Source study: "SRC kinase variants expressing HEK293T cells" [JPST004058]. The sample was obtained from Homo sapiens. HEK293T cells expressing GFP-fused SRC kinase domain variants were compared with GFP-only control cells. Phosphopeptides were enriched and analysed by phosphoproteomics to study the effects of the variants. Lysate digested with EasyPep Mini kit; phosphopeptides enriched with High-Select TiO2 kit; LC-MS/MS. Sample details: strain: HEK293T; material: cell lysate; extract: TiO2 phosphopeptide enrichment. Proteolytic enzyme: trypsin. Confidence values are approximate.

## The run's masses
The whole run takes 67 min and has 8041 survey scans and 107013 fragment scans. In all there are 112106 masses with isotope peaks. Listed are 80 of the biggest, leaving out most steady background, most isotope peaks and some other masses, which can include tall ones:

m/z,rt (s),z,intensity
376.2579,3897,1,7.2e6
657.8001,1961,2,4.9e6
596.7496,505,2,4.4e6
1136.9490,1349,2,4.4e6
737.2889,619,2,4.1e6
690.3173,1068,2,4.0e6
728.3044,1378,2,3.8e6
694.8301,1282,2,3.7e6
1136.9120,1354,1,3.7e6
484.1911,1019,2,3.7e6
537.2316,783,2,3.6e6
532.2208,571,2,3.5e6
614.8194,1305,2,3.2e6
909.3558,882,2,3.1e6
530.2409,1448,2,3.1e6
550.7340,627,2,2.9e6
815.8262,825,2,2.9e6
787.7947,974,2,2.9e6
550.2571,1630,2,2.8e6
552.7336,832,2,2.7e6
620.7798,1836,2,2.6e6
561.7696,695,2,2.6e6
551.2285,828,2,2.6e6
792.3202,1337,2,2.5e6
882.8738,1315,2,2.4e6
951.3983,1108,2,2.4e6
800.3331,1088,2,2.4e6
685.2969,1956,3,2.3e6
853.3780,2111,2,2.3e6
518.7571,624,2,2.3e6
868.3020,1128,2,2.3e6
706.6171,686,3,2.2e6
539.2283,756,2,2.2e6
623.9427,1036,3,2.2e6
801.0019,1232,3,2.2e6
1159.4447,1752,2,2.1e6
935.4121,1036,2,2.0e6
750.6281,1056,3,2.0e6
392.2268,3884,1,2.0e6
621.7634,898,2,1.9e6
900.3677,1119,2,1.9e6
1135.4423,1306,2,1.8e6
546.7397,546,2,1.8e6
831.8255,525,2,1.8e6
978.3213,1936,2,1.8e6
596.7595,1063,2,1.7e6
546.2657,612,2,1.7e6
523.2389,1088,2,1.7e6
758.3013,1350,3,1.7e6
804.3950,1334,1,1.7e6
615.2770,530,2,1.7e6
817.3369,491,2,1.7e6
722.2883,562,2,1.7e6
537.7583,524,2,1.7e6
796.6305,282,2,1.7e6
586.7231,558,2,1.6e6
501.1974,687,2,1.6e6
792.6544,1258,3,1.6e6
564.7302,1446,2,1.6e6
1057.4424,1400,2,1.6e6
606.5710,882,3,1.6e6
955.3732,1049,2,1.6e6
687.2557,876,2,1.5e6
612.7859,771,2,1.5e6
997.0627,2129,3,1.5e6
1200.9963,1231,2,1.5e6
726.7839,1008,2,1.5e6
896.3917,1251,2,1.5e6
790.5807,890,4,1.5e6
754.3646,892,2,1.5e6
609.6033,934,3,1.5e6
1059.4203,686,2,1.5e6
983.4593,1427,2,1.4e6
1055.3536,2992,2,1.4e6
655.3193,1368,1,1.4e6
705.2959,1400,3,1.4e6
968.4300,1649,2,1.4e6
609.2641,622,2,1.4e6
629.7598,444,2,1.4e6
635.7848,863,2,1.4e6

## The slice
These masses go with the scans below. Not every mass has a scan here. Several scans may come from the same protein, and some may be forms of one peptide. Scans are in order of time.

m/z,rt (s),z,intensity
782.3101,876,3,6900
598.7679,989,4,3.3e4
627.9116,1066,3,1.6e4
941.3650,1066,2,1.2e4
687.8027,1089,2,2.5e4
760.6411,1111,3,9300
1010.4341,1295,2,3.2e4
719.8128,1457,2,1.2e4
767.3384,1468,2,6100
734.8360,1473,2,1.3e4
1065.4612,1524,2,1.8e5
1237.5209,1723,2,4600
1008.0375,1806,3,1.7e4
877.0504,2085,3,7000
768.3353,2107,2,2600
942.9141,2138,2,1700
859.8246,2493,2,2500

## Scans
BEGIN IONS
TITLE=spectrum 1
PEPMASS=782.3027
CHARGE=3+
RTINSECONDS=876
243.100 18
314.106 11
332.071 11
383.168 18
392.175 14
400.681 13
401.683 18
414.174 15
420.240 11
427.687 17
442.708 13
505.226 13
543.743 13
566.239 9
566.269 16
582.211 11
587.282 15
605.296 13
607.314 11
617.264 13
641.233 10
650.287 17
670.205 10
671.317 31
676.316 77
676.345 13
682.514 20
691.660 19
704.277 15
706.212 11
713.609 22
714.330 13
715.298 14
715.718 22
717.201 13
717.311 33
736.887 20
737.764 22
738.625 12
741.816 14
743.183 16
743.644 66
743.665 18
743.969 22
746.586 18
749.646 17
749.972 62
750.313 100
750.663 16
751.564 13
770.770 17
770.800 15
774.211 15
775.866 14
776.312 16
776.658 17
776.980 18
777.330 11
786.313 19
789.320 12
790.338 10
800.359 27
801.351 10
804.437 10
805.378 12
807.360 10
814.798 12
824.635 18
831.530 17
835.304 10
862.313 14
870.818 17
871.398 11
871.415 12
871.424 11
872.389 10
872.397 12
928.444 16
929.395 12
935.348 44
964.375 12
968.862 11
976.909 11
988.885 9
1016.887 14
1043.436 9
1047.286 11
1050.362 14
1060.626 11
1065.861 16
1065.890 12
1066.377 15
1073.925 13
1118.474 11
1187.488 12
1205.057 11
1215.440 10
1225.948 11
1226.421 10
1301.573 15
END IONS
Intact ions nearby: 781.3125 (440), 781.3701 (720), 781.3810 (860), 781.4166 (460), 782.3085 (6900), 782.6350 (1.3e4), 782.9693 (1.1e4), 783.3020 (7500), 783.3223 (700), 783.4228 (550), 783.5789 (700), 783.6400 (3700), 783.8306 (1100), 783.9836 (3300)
Match: EREAANEAGDSS(+79.97)QDEAEDDVK (likely, 65%); or EREAANEAGDS(+79.97)SQDEAEDDVK (long shot, 25%)
Localization is not certain.
Protein: DNA-directed RNA polymerase III subunit RPC5 (POLR3E, Q9NVU0)
Fragment assignments for the first candidate:
| m/z | ion |
|---|---|
| 392.175 | b7-NH3^2 |
| 400.681 | b7^2 |
| 427.687 | b8-NH3^2 |
| 671.317 | b6 |
| 676.316 | y6 |
| 737.764 | y13^2 |
| 749.646 | precursor-H3PO4^3 |
| 770.770 | b14^2 |
| 776.312 | precursor-H2O^3 |
| 786.313 | b15-H3PO4^2 |
| 800.359 | b7 |
| 835.304 | b15^2 |
| 862.313 | b16-NH3^2 |
| 870.818 | b16^2 |
| 871.398 | b8 |
| 935.348 | b17^2 |
| 1043.436 | b10 |
| 1050.362 | b19^2 |
| 1215.440 | y10 |

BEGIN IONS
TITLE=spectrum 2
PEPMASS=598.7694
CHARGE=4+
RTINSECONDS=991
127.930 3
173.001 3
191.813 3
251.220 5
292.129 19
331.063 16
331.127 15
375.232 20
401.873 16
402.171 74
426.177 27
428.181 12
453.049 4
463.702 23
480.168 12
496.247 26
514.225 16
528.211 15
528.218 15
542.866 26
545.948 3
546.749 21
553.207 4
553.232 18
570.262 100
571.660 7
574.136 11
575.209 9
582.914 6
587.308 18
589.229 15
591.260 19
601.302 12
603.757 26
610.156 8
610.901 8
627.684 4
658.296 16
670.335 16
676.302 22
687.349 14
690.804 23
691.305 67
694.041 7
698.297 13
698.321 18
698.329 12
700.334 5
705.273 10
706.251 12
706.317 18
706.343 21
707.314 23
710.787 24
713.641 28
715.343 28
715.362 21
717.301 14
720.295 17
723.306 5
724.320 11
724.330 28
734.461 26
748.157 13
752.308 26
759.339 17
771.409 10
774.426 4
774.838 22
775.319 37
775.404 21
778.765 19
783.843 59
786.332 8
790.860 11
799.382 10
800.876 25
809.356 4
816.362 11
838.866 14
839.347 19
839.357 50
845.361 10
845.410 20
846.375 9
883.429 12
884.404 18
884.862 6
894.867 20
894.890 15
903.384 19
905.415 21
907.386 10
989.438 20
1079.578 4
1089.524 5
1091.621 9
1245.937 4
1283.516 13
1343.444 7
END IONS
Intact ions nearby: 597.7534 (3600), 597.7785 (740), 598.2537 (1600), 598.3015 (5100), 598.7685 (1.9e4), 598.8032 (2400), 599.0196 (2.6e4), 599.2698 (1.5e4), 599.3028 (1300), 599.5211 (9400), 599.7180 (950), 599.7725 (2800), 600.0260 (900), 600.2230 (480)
Match: THYPAQQGEYQTHQPVY(+79.97)HK (toss-up, 50%); or THYPAQQGEY(+79.97)QTHQPVYHK (long shot, 35%); or another sequence or form (long shot, 15%)
Localization is not certain.
Protein: BAG family molecular chaperone regulator 3 (BAG3, O95817)
Fragment assignments for the first candidate:
| m/z | ion |
|---|---|
| 402.171 | b3 |
| 570.262 | b5 |
| 690.804 | y10^2 |
| 698.329 | b6 |
| 723.306 | y5 |
| 774.838 | y12-H2O^2 |
| 775.319 | y12-NH3^2 |
| 783.843 | y12^2 |
| 809.356 | b7-NH3 |
| 838.866 | y13-H2O^2 |
| 839.357 | y13-NH3^2 |
| 903.384 | y14-NH3^2 |

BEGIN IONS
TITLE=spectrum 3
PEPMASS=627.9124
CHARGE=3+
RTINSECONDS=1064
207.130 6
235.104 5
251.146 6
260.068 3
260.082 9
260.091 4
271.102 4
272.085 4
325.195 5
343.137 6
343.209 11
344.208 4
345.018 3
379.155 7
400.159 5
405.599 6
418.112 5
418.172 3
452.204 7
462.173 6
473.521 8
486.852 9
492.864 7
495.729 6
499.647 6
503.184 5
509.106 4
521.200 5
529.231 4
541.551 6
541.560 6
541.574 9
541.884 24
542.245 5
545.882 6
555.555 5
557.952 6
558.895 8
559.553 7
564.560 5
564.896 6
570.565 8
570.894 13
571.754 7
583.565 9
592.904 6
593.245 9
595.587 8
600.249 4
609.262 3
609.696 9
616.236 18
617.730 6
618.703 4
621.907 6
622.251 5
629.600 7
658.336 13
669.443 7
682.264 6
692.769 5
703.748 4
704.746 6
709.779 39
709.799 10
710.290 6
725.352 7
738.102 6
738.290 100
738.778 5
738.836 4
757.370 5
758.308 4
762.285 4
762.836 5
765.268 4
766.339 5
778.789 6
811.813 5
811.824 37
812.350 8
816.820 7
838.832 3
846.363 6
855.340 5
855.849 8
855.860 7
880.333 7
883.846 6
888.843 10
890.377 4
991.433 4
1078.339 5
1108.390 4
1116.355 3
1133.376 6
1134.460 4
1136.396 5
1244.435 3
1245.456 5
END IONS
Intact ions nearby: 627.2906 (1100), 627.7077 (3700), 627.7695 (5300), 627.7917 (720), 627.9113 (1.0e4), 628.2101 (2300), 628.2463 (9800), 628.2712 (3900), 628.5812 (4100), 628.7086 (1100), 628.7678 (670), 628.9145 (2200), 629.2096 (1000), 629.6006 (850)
Match: N(+0.98)GSFGGQY(+79.97)SEC(+57.02)RDPAR (very likely, 90%)
Protein: A-kinase anchor protein 8 (AKAP8, O43823)
Fragment assignments:
| m/z | ion |
|---|---|
| 260.091 | b3 |
| 343.209 | y3 |
| 452.204 | y7^2 |
| 495.729 | y8^2 |
| 503.184 | b6-H2O |
| 521.200 | b6 |
| 541.551 | y13^3 |
| 570.565 | y14^3 |
| 570.894 | y14^3+i |
| 621.907 | precursor-H2O^3 |
| 703.748 | b12-H2O^2 |
| 709.779 | y11^2 |
| 738.290 | y12^2 |
| 811.824 | y13^2 |
| 855.340 | y14^2 |
| 855.849 | y14^2+i |
| 883.846 | y15^2 |

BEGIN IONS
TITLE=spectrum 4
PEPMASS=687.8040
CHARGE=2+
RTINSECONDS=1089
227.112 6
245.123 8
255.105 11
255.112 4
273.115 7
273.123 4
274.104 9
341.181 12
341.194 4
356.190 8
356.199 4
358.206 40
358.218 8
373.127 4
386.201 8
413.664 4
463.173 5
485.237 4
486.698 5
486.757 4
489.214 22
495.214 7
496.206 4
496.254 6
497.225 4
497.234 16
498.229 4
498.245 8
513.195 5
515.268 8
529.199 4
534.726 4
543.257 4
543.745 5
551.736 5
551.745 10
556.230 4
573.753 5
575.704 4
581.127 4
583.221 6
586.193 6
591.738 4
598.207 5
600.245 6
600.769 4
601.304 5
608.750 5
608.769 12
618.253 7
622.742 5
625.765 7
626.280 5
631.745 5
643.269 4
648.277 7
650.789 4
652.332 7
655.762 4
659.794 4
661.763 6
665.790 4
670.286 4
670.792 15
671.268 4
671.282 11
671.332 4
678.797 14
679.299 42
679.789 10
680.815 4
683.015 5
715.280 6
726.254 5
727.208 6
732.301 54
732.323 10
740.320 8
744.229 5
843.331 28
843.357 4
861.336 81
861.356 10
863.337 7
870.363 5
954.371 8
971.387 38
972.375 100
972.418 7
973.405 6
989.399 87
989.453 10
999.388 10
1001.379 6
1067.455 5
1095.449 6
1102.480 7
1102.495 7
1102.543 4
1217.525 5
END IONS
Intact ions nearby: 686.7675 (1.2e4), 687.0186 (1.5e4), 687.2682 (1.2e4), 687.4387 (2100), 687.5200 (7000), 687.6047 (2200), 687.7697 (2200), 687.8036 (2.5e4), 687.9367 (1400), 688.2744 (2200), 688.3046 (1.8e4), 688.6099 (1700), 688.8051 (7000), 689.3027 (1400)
Match: GTNIQENEY(+79.97)VK (near certain, 99%)
Protein: Protein pelota homolog (PELO, Q9BRX2)
Fragment assignments:
| m/z | ion |
|---|---|
| 245.123 | a3 |
| 255.105 | b3-H2O |
| 273.123 | b3 |
| 358.206 | a4 |
| 386.201 | b4 |
| 485.237 | internal NIQE |
| 486.698 | y7-NH3^2 |
| 489.214 | y3 |
| 496.254 | b5-H2O |
| 497.234 | b5-NH3 |
| 551.745 | y8^2 |
| 586.193 | internal NEY(+79.97)V |
| 600.245 | y4-H2O |
| 608.769 | y9^2 |
| 618.253 | y4 |
| 626.280 | b6-NH3 |
| 650.789 | y10-NH3^2 |
| 678.797 | precursor-H2O^2 |
| 679.299 | precursor-NH3^2 |
| 715.280 | y5-NH3 |
| 732.301 | y5 |
| 740.320 | b7-NH3 |
| 843.331 | y6-H2O |
| 861.336 | y6 |
| 971.387 | y7-H2O |
| 972.375 | y7-NH3 |
| 989.399 | y7 |
| 1102.480 | y8 |

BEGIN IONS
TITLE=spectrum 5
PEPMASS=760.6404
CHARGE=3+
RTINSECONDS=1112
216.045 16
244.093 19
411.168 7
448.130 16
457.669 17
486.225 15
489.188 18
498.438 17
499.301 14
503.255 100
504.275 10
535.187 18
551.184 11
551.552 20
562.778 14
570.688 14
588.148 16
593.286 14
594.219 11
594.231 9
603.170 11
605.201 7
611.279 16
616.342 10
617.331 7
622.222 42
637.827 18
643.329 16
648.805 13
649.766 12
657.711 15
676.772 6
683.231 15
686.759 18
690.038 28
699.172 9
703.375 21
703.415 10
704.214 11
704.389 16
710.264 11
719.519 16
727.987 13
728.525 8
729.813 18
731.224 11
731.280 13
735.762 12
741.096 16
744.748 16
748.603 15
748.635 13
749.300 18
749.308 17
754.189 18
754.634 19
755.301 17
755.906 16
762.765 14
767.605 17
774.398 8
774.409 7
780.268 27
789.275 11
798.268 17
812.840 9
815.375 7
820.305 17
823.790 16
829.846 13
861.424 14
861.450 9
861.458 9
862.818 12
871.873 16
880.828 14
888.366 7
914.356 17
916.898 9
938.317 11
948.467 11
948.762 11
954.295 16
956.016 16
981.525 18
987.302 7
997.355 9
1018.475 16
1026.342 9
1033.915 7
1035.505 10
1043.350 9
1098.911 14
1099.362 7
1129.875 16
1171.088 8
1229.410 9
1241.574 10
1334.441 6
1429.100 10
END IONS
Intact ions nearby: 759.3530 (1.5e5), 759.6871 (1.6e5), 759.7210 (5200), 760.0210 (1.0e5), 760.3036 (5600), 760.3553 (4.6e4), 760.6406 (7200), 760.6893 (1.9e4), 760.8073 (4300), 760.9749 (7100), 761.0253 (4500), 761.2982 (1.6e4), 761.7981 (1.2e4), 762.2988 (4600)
Match: SQS(+79.97)PAASDC(+57.02)SSSSSSASLPSSGR (likely, 70%); or S(+79.97)QSPAASDC(+57.02)SSSSSSASLPSSGR (long shot, 30%)
Localization is not certain.
Protein: BAG family molecular chaperone regulator 3 (BAG3, O95817)
Fragment assignments for the first candidate:
| m/z | ion |
|---|---|
| 486.225 | y5-NH3 |
| 503.255 | y5 |
| 551.184 | b5 |
| 594.231 | a6 |
| 605.201 | b6-NH3 |
| 611.279 | b7-H3PO4 |
| 616.342 | y6 |
| 622.222 | b6 |
| 648.805 | y14^2 |
| 703.375 | y7 |
| 727.987 | precursor-H3PO4^3 |
| 754.634 | precursor-H2O^3 |
| 774.409 | y8 |
| 829.846 | y17^2 |
| 861.450 | y9 |
| 948.467 | y10 |
| 1018.475 | y11-NH3 |
| 1035.505 | y11 |

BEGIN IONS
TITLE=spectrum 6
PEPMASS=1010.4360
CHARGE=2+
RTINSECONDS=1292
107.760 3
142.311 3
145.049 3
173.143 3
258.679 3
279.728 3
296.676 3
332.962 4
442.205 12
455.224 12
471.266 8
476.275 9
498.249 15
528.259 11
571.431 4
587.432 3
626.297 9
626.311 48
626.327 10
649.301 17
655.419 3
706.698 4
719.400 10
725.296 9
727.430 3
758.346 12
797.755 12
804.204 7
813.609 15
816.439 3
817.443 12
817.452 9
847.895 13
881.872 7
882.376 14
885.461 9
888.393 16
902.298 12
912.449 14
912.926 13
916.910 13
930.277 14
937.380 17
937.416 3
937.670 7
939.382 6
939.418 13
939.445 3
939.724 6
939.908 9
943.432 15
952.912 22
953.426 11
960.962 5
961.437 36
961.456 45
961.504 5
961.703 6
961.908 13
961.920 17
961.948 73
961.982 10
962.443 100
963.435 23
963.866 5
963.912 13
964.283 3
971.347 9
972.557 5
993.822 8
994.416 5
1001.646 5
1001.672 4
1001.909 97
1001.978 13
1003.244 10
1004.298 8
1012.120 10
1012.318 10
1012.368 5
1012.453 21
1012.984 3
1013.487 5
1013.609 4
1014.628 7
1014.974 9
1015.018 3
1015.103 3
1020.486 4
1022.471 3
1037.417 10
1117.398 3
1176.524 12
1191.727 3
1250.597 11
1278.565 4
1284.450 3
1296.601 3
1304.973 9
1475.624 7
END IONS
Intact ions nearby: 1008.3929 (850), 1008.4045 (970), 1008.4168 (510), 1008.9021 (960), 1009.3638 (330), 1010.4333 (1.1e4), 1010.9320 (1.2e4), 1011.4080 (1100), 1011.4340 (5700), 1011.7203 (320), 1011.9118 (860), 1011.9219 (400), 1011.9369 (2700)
Match: VETVSQPS(+79.97)ES(+79.97)PKDTIDK (toss-up, 45%); or VETVS(+79.97)QPSES(+79.97)PKDTIDK (long shot, 35%); or VET(+79.97)VSQPSES(+79.97)PKDTIDK (long shot, 10%)
Localization is not certain.
Protein: Protein SCAF11 (SCAF11, Q99590)
Fragment assignments for the first candidate:
| m/z | ion |
|---|---|
| 476.275 | y4 |
| 498.249 | b5-H2O |
| 626.311 | b6-H2O |
| 719.400 | y6 |
| 816.439 | y7 |
| 885.461 | y8-H3PO4 |
| 888.393 | b16-H3PO4^2 |
| 937.380 | b16^2 |
| 939.445 | b9-H3PO4 |
| 961.437 | precursor-H3PO4^2 |
| 1001.909 | precursor-NH3^2 |
| 1037.417 | b9 |
| 1278.565 | y11-H3PO4 |
| 1284.450 | b11-NH3 |

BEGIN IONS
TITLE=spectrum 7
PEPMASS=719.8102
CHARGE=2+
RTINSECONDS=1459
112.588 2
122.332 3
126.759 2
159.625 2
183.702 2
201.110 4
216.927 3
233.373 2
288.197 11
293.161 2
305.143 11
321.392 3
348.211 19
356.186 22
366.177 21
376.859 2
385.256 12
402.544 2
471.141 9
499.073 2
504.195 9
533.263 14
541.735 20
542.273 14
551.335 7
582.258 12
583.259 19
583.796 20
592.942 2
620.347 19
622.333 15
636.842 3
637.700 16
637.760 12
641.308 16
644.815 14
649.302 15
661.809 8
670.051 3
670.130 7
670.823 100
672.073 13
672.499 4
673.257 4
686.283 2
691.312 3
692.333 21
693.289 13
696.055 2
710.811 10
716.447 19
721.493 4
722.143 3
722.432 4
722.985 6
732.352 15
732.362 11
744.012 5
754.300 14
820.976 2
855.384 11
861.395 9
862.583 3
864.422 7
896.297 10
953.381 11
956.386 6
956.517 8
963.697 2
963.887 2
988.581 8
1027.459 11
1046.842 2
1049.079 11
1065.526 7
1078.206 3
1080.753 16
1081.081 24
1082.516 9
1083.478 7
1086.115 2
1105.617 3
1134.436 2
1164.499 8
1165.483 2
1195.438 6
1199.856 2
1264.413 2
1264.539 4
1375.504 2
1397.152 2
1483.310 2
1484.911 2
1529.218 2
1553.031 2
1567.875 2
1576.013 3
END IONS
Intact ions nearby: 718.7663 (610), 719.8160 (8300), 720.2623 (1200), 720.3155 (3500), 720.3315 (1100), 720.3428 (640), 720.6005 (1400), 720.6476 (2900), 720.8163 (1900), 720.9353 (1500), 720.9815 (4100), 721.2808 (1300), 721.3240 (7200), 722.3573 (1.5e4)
Match: SSTPLHS(+79.97)PS(+79.97)PIR (very likely, 90%)
Protein: BAG family molecular chaperone regulator 3 (BAG3, O95817)
Fragment assignments:
| m/z | ion |
|---|---|
| 385.256 | y3 |
| 533.263 | y9-H3PO4^2 |
| 551.335 | y5-H3PO4 |
| 582.258 | y9^2 |
| 583.796 | y10-H3PO4^2 |
| 649.302 | y5 |
| 670.823 | precursor-H3PO4^2 |
| 692.333 | b7-H3PO4 |
| 710.811 | precursor-H2O^2 |
| 855.384 | y7-H3PO4 |
| 953.381 | y7 |
| 956.386 | b9-H3PO4 |
| 1065.526 | y9-H3PO4 |
| 1264.539 | y10 |

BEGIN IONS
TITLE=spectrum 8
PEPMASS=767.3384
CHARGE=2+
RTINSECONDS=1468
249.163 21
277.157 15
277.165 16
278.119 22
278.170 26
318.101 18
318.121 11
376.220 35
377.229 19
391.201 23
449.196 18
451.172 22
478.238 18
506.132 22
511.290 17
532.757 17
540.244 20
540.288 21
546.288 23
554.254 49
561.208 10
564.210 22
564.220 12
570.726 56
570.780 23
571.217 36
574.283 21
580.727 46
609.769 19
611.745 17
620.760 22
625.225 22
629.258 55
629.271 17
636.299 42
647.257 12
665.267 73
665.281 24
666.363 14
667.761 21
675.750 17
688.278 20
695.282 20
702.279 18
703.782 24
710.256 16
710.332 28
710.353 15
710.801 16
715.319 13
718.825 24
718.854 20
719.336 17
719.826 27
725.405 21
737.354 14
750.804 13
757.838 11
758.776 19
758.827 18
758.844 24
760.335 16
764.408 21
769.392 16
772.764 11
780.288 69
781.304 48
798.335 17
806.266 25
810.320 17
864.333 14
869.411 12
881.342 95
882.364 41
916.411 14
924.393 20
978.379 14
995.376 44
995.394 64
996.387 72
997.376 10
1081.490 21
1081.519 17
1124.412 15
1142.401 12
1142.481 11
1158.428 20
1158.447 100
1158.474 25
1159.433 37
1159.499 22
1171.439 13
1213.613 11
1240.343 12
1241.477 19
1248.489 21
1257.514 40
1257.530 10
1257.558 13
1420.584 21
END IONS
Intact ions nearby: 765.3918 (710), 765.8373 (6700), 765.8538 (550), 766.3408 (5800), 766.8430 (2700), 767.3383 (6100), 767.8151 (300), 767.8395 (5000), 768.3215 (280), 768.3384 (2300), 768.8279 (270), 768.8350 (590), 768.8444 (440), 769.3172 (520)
Match: LYVYNTDTDNC(+57.02)R (near certain, 99%)
Protein: Golgi reassembly-stacking protein 2 (GORASP2, Q9H8Y8)
Fragment assignments:
| m/z | ion |
|---|---|
| 249.163 | a2 |
| 277.157 | b2 |
| 318.121 | y2-NH3 |
| 376.220 | b3 |
| 449.196 | y3 |
| 540.244 | internal YVYN |
| 564.220 | y4 |
| 570.726 | y9-H2O^2 |
| 571.217 | y9-NH3^2 |
| 620.760 | y10-NH3^2 |
| 629.258 | y10^2 |
| 636.299 | b5-NH3 |
| 647.257 | y5-H2O |
| 665.267 | y5 |
| 702.279 | y11-NH3^2 |
| 710.801 | y11^2 |
| 737.354 | b6-NH3 |
| 758.827 | precursor-NH3^2 |
| 780.288 | y6 |
| 869.411 | b7 |
| 881.342 | y7 |
| 995.394 | y8 |
| 1158.447 | y9 |
| 1257.514 | y10 |
| 1420.584 | y11 |

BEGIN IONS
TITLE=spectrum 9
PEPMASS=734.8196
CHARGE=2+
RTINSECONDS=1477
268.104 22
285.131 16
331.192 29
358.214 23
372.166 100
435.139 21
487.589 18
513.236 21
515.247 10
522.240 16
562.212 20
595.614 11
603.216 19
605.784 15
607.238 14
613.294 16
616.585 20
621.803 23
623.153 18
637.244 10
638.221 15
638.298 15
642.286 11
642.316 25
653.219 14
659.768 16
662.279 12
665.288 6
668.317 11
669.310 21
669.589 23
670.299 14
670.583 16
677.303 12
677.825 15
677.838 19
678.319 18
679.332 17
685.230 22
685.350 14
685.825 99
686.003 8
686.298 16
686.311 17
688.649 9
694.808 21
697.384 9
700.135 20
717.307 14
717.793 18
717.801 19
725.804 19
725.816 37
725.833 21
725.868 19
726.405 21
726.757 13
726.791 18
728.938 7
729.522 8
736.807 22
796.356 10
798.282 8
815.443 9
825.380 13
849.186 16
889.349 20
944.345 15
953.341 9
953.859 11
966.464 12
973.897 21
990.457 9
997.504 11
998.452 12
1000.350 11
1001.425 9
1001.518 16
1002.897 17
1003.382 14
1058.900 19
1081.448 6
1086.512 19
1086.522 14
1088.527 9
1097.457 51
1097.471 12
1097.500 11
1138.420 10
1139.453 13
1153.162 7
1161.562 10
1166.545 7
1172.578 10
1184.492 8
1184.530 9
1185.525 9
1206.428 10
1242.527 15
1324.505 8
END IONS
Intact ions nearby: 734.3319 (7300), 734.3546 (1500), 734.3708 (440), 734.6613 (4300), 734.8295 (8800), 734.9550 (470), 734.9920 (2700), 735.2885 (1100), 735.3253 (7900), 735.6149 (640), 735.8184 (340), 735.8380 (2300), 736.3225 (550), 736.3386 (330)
Match: FHSPSTTWS(+79.97)PNK (toss-up, 55%); or FHSPS(+79.97)TTWSPNK (long shot, 20%); or FHSPST(+79.97)TWSPNK (long shot, 10%); or FHSPSTT(+79.97)WSPNK (long shot, 5%)
Localization is not certain.
Protein: Protein SCAF11 (SCAF11, Q99590)
Fragment assignments for the first candidate:
| m/z | ion |
|---|---|
| 285.131 | b2 |
| 358.214 | y3 |
| 372.166 | b3 |
| 685.825 | precursor-H3PO4^2 |
| 725.816 | precursor-H2O^2 |
| 1086.522 | y10-H3PO4 |
| 1097.471 | y9 |
| 1184.492 | y10 |

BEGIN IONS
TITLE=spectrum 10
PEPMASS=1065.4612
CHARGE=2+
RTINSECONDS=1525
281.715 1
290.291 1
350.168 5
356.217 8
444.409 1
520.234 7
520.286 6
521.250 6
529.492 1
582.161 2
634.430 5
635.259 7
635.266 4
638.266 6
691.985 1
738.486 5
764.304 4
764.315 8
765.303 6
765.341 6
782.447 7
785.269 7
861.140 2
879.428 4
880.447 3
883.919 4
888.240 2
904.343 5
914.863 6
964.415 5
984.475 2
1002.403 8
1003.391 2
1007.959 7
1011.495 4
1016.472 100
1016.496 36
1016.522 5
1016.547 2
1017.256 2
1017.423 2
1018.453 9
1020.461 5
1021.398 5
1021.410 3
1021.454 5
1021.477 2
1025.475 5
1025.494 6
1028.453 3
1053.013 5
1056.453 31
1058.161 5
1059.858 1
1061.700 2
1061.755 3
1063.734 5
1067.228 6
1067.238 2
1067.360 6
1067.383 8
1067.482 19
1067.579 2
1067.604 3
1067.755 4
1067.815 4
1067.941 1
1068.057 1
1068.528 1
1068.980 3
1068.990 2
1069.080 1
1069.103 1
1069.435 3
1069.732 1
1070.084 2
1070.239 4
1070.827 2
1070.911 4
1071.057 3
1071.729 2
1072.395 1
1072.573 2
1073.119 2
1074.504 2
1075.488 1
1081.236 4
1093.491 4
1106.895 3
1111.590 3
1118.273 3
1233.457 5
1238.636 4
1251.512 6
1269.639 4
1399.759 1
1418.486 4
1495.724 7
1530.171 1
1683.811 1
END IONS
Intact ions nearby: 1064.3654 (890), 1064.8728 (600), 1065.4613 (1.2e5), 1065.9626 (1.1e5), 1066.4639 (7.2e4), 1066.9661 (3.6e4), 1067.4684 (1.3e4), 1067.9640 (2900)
Match: none found

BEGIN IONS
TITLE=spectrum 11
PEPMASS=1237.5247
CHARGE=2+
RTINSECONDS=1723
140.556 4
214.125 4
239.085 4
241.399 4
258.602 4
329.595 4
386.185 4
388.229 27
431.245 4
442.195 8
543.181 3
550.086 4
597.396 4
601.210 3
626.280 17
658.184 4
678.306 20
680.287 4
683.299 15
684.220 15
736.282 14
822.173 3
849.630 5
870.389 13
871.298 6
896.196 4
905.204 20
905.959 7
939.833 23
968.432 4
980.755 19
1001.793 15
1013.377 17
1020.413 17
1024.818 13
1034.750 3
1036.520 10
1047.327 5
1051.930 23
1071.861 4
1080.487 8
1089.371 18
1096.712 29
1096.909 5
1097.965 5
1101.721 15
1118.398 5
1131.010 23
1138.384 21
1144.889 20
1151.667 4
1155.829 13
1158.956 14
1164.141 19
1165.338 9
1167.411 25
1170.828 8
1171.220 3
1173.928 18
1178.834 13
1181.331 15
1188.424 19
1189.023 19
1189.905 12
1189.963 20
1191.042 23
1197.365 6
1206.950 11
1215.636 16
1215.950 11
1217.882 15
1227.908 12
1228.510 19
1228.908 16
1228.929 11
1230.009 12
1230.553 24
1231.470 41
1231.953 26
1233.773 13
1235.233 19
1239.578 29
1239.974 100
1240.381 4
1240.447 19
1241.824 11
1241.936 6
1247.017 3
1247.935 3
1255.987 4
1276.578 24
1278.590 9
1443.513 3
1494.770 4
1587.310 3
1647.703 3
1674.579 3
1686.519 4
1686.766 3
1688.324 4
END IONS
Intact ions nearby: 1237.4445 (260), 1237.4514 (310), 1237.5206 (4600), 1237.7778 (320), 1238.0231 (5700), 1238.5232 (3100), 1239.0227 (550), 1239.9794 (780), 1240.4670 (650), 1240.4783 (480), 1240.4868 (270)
Match: VGDST(+79.97)PVSEKPVSAAVDANASES(+79.97)P (long shot, 25%); or VGDS(+79.97)TPVSEKPVSAAVDANASES(+79.97)P (long shot, 10%); or VGDSTPVS(+79.97)EKPVSAAVDANASES(+79.97)P (long shot, 10%); or VGDST(+79.97)PVSEKPVSAAVDANAS(+79.97)ESP (long shot, 5%); or another sequence or form (toss-up, 50%)
Localization is not certain.
Protein: Golgi reassembly-stacking protein 2 (GORASP2, Q9H8Y8), if the peptide is right
Fragment assignments for the first candidate:
| m/z | ion |
|---|---|
| 442.195 | b5-H3PO4 |
| 684.220 | y6 |
| 736.282 | b7 |
| 1131.010 | b23-H3PO4^2 |
| 1228.510 | precursor-H2O^2 |
| 1276.578 | b12 |

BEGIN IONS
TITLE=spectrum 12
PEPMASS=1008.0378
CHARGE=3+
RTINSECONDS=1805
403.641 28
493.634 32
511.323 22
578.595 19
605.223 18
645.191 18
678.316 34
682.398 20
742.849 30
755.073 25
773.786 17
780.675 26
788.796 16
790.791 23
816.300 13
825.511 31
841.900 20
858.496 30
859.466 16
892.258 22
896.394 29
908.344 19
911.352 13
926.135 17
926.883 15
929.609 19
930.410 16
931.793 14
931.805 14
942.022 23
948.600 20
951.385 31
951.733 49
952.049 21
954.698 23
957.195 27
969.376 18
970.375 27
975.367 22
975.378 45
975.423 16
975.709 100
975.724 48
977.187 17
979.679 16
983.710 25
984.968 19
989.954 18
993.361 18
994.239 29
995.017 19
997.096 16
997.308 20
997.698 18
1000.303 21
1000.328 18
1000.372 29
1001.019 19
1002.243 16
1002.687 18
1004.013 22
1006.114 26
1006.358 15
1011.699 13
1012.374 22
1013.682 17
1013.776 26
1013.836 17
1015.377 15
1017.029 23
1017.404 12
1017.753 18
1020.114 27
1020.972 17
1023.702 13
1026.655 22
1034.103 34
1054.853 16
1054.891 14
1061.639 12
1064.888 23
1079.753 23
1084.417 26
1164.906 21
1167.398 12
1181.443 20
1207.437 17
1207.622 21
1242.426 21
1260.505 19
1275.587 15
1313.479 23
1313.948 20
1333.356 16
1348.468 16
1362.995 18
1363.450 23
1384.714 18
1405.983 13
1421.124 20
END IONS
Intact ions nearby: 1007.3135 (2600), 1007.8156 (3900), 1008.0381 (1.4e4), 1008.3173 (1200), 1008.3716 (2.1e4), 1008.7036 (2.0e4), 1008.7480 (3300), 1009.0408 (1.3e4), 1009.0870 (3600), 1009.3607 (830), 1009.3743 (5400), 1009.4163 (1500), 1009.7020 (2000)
Match: unassigned

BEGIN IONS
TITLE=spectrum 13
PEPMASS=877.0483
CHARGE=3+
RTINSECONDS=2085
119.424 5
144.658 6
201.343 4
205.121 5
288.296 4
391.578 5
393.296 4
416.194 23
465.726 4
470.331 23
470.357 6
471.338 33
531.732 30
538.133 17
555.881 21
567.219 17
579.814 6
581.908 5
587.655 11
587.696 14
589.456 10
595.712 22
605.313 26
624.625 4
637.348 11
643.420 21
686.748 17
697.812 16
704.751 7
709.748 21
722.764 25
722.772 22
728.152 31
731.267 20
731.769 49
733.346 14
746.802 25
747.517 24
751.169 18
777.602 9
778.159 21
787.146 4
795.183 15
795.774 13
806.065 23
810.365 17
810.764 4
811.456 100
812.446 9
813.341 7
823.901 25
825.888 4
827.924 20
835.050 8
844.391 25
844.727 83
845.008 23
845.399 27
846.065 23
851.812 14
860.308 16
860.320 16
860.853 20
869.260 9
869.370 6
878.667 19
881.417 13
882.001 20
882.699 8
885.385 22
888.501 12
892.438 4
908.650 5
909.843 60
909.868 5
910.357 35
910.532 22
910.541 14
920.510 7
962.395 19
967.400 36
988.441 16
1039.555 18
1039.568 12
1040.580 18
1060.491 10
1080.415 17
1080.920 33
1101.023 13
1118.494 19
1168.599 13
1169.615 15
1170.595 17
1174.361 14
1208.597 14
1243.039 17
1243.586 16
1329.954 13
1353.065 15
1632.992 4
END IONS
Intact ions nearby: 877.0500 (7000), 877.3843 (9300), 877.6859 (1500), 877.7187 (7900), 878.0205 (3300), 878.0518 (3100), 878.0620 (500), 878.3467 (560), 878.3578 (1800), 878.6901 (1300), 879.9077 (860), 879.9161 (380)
Match: KVS(+79.97)GDSSHTET(+79.97)TAEEVPEDPLLK (long shot, 20%); or KVS(+79.97)GDSS(+79.97)HTETTAEEVPEDPLLK (long shot, 15%); or KVS(+79.97)GDSSHTETT(+79.97)AEEVPEDPLLK (long shot, 15%); or KVS(+79.97)GDS(+79.97)SHTETTAEEVPEDPLLK (long shot, 10%); or another sequence or form (toss-up, 40%)
Localization is not certain.
Protein: BCL-6 corepressor (BCOR, Q6W2J9), if the peptide is right
Fragment assignments for the first candidate:
| m/z | ion |
|---|---|
| 470.331 | y4 |
| 567.219 | b5 |
| 686.748 | b12-H2O^2 |
| 722.764 | b13-NH3^2 |
| 731.267 | b13^2 |
| 746.802 | b14-H3PO4^2 |
| 811.456 | y7 |
| 825.888 | y14^2 |
| 844.391 | precursor-H3PO4^3 |
| 851.812 | b15-NH3^2 |
| 860.308 | b15^2 |
| 860.320 | b8-H2O |
| 860.853 | b16-H3PO4^2 |
| 881.417 | b9-H3PO4 |
| 909.843 | b16^2 |
| 910.532 | y8 |
| 988.441 | y17^2 |
| 1039.568 | y9 |
| 1080.415 | b19^2 |
| 1080.920 | b19^2+i |
| 1168.599 | y10 |

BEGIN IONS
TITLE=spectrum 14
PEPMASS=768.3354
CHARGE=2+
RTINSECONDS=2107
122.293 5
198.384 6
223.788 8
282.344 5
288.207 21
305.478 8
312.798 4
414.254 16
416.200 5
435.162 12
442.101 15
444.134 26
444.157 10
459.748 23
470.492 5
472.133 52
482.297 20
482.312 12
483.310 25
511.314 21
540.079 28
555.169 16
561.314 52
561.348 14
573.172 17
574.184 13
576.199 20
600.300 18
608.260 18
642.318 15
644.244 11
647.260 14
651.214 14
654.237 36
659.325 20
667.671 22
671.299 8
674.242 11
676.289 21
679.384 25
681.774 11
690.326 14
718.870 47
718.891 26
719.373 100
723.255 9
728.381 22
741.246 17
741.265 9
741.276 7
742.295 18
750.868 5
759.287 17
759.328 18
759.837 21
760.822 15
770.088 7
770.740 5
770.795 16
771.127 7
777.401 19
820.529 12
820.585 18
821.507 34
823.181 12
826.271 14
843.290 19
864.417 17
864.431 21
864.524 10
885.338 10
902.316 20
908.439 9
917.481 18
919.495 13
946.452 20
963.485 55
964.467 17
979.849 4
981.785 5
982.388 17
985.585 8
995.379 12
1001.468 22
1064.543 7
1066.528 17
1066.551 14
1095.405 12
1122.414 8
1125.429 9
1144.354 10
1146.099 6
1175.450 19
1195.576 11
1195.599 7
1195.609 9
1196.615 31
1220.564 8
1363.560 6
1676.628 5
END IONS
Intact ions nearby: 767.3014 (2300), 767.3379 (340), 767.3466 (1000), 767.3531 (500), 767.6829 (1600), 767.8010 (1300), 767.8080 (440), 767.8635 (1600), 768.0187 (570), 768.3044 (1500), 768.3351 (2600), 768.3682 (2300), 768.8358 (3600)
Match: PY(+79.97)MTVSSEFPAAR (near certain, 99%)
Protein: BCL-6 corepressor (BCOR, Q6W2J9)
Fragment assignments:
| m/z | ion |
|---|---|
| 444.134 | a3 |
| 472.133 | b3 |
| 555.169 | b4-H2O |
| 561.314 | y5 |
| 573.172 | b4 |
| 654.237 | b5-H2O |
| 741.265 | b6-H2O |
| 759.287 | b6 |
| 759.328 | precursor-H2O^2 |
| 777.401 | y7 |
| 864.417 | y8 |
| 946.452 | y9-NH3 |
| 963.485 | y9 |
| 1064.543 | y10 |
| 1122.414 | b9 |
| 1195.576 | y11 |

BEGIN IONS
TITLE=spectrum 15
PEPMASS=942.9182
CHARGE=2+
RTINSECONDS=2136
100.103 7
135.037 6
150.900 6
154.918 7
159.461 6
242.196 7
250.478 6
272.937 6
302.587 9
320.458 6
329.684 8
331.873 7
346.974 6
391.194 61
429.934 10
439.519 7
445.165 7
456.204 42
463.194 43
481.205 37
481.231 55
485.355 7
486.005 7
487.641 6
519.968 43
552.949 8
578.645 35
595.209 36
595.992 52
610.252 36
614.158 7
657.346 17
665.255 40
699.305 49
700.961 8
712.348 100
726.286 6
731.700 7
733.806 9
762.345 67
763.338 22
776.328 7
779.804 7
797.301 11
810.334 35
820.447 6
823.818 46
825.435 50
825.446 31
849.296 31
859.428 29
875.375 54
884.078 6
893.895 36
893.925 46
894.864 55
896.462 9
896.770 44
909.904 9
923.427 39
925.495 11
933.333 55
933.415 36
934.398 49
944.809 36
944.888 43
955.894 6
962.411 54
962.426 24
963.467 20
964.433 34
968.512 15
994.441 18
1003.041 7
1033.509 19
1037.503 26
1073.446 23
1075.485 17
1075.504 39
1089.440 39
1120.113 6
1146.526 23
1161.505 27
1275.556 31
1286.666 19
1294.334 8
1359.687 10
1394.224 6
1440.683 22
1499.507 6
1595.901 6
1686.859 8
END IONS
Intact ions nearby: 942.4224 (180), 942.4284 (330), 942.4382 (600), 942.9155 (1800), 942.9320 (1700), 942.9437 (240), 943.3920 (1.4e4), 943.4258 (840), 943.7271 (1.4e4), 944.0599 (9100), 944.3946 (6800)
Match: S(+79.97)VTLEEAIAEQNESER (very likely, 90%); or SVT(+79.97)LEEAIAEQNESER (long shot, 10%)
Localization is not certain.
Protein: BCL-6 corepressor (BCOR, Q6W2J9)
Fragment assignments for the first candidate:
| m/z | ion |
|---|---|
| 391.194 | y3 |
| 463.194 | b4-H2O |
| 481.205 | b4 |
| 610.252 | b5 |
| 712.348 | b7-H3PO4 |
| 762.345 | y6 |
| 810.334 | b7 |
| 825.435 | b8-H3PO4 |
| 859.428 | y15^2 |
| 893.925 | precursor-H3PO4^2 |
| 896.462 | b9-H3PO4 |
| 923.427 | b8 |
| 934.398 | precursor-NH3^2 |
| 962.411 | y8 |
| 994.441 | b9 |
| 1075.504 | y9 |
| 1146.526 | y10 |
| 1275.556 | y11 |

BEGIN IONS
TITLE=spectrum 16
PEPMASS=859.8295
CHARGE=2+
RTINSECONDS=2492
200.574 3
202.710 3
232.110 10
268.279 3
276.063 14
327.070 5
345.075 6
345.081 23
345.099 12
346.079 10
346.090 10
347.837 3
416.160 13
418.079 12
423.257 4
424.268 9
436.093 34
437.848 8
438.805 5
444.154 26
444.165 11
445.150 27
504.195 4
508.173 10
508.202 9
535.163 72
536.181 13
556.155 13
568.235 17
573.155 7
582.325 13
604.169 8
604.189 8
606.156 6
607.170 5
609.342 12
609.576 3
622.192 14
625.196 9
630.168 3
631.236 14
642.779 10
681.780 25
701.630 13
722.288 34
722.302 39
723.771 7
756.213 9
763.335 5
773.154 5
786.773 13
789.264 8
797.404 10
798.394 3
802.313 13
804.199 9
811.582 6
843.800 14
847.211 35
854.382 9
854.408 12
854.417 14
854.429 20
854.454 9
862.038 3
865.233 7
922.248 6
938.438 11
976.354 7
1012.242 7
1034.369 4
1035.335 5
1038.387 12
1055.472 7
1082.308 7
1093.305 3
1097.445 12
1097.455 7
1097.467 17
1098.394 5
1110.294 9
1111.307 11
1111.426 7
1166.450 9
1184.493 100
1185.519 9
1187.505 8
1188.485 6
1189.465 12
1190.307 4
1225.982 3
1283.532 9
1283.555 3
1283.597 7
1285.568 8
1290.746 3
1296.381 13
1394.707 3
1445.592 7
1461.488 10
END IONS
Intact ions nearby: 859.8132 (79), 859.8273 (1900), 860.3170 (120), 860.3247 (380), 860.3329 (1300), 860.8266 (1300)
Match: DC(+57.02)C(+57.02)VSY(+79.97)GGMWYLK (near certain, 99%)
Protein: DNA-directed RNA polymerase III subunit RPC5 (POLR3E, Q9NVU0)
Fragment assignments:
| m/z | ion |
|---|---|
| 276.063 | b2 |
| 418.079 | b3-H2O |
| 423.257 | y3 |
| 436.093 | b3 |
| 535.163 | b4 |
| 604.189 | b5-H2O |
| 609.342 | y4 |
| 622.192 | b5 |
| 722.302 | y11^2 |
| 797.404 | y6 |
| 802.313 | y12^2 |
| 847.211 | b6-H2O |
| 854.429 | y7 |
| 865.233 | b6 |
| 922.248 | b7 |
| 1097.455 | y8 |
| 1110.294 | b9 |
| 1184.493 | y9 |
| 1283.555 | y10 |
| 1296.381 | b10 |

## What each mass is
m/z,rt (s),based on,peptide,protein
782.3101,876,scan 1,EREAANEAGDSS(+79.97)QDEAEDDVK (site uncertain),POLR3E
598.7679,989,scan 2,THYPAQQGEYQTHQPVY(+79.97)HK (site uncertain),BAG3
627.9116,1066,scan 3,N(+0.98)GSFGGQY(+79.97)SEC(+57.02)RDPAR,AKAP8
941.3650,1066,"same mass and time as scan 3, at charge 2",N(+0.98)GSFGGQY(+79.97)SEC(+57.02)RDPAR,AKAP8
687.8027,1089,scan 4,GTNIQENEY(+79.97)VK,PELO
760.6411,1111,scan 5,SQS(+79.97)PAASDC(+57.02)SSSSSSASLPSSGR (site uncertain),BAG3
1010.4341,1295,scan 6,VETVSQPS(+79.97)ES(+79.97)PKDTIDK (site uncertain),SCAF11
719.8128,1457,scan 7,SSTPLHS(+79.97)PS(+79.97)PIR,BAG3
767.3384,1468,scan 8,LYVYNTDTDNC(+57.02)R,GORASP2
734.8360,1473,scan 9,FHSPSTTWS(+79.97)PNK (site uncertain),SCAF11
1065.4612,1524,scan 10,unlabelled,-
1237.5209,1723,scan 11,VGDST(+79.97)PVSEKPVSAAVDANASES(+79.97)P (only a guess),"GORASP2, if the peptide is right"
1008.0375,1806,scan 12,unlabelled,-
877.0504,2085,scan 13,KVS(+79.97)GDSSHTET(+79.97)TAEEVPEDPLLK (only a guess),"BCOR, if the peptide is right"
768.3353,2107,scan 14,PY(+79.97)MTVSSEFPAAR,BCOR
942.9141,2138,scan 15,S(+79.97)VTLEEAIAEQNESER (site uncertain),BCOR
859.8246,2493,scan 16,DC(+57.02)C(+57.02)VSY(+79.97)GGMWYLK,POLR3E

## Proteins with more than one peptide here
- Scans 1 and 16: 2 peptides of DNA-directed RNA polymerase III subunit RPC5 (POLR3E, Q9NVU0). These scans cover residues 151-171 and 691-703 of its 708 residues.
- Scans 2, 5 and 7: 3 peptides of BAG family molecular chaperone regulator 3 (BAG3, O95817). These scans cover residues 171-193, 231-249 and 283-294 of its 575 residues.
- Scans 6 and 9: 2 peptides of Protein SCAF11 (SCAF11, Q99590). These scans cover residues 767-783 and 794-805 of its 1463 residues.
- Scans 14 and 15: 2 peptides of BCL-6 corepressor (BCOR, Q6W2J9). These scans cover residues 375-387 and 1064-1079 of its 1755 residues. Scan 13 may belong here too.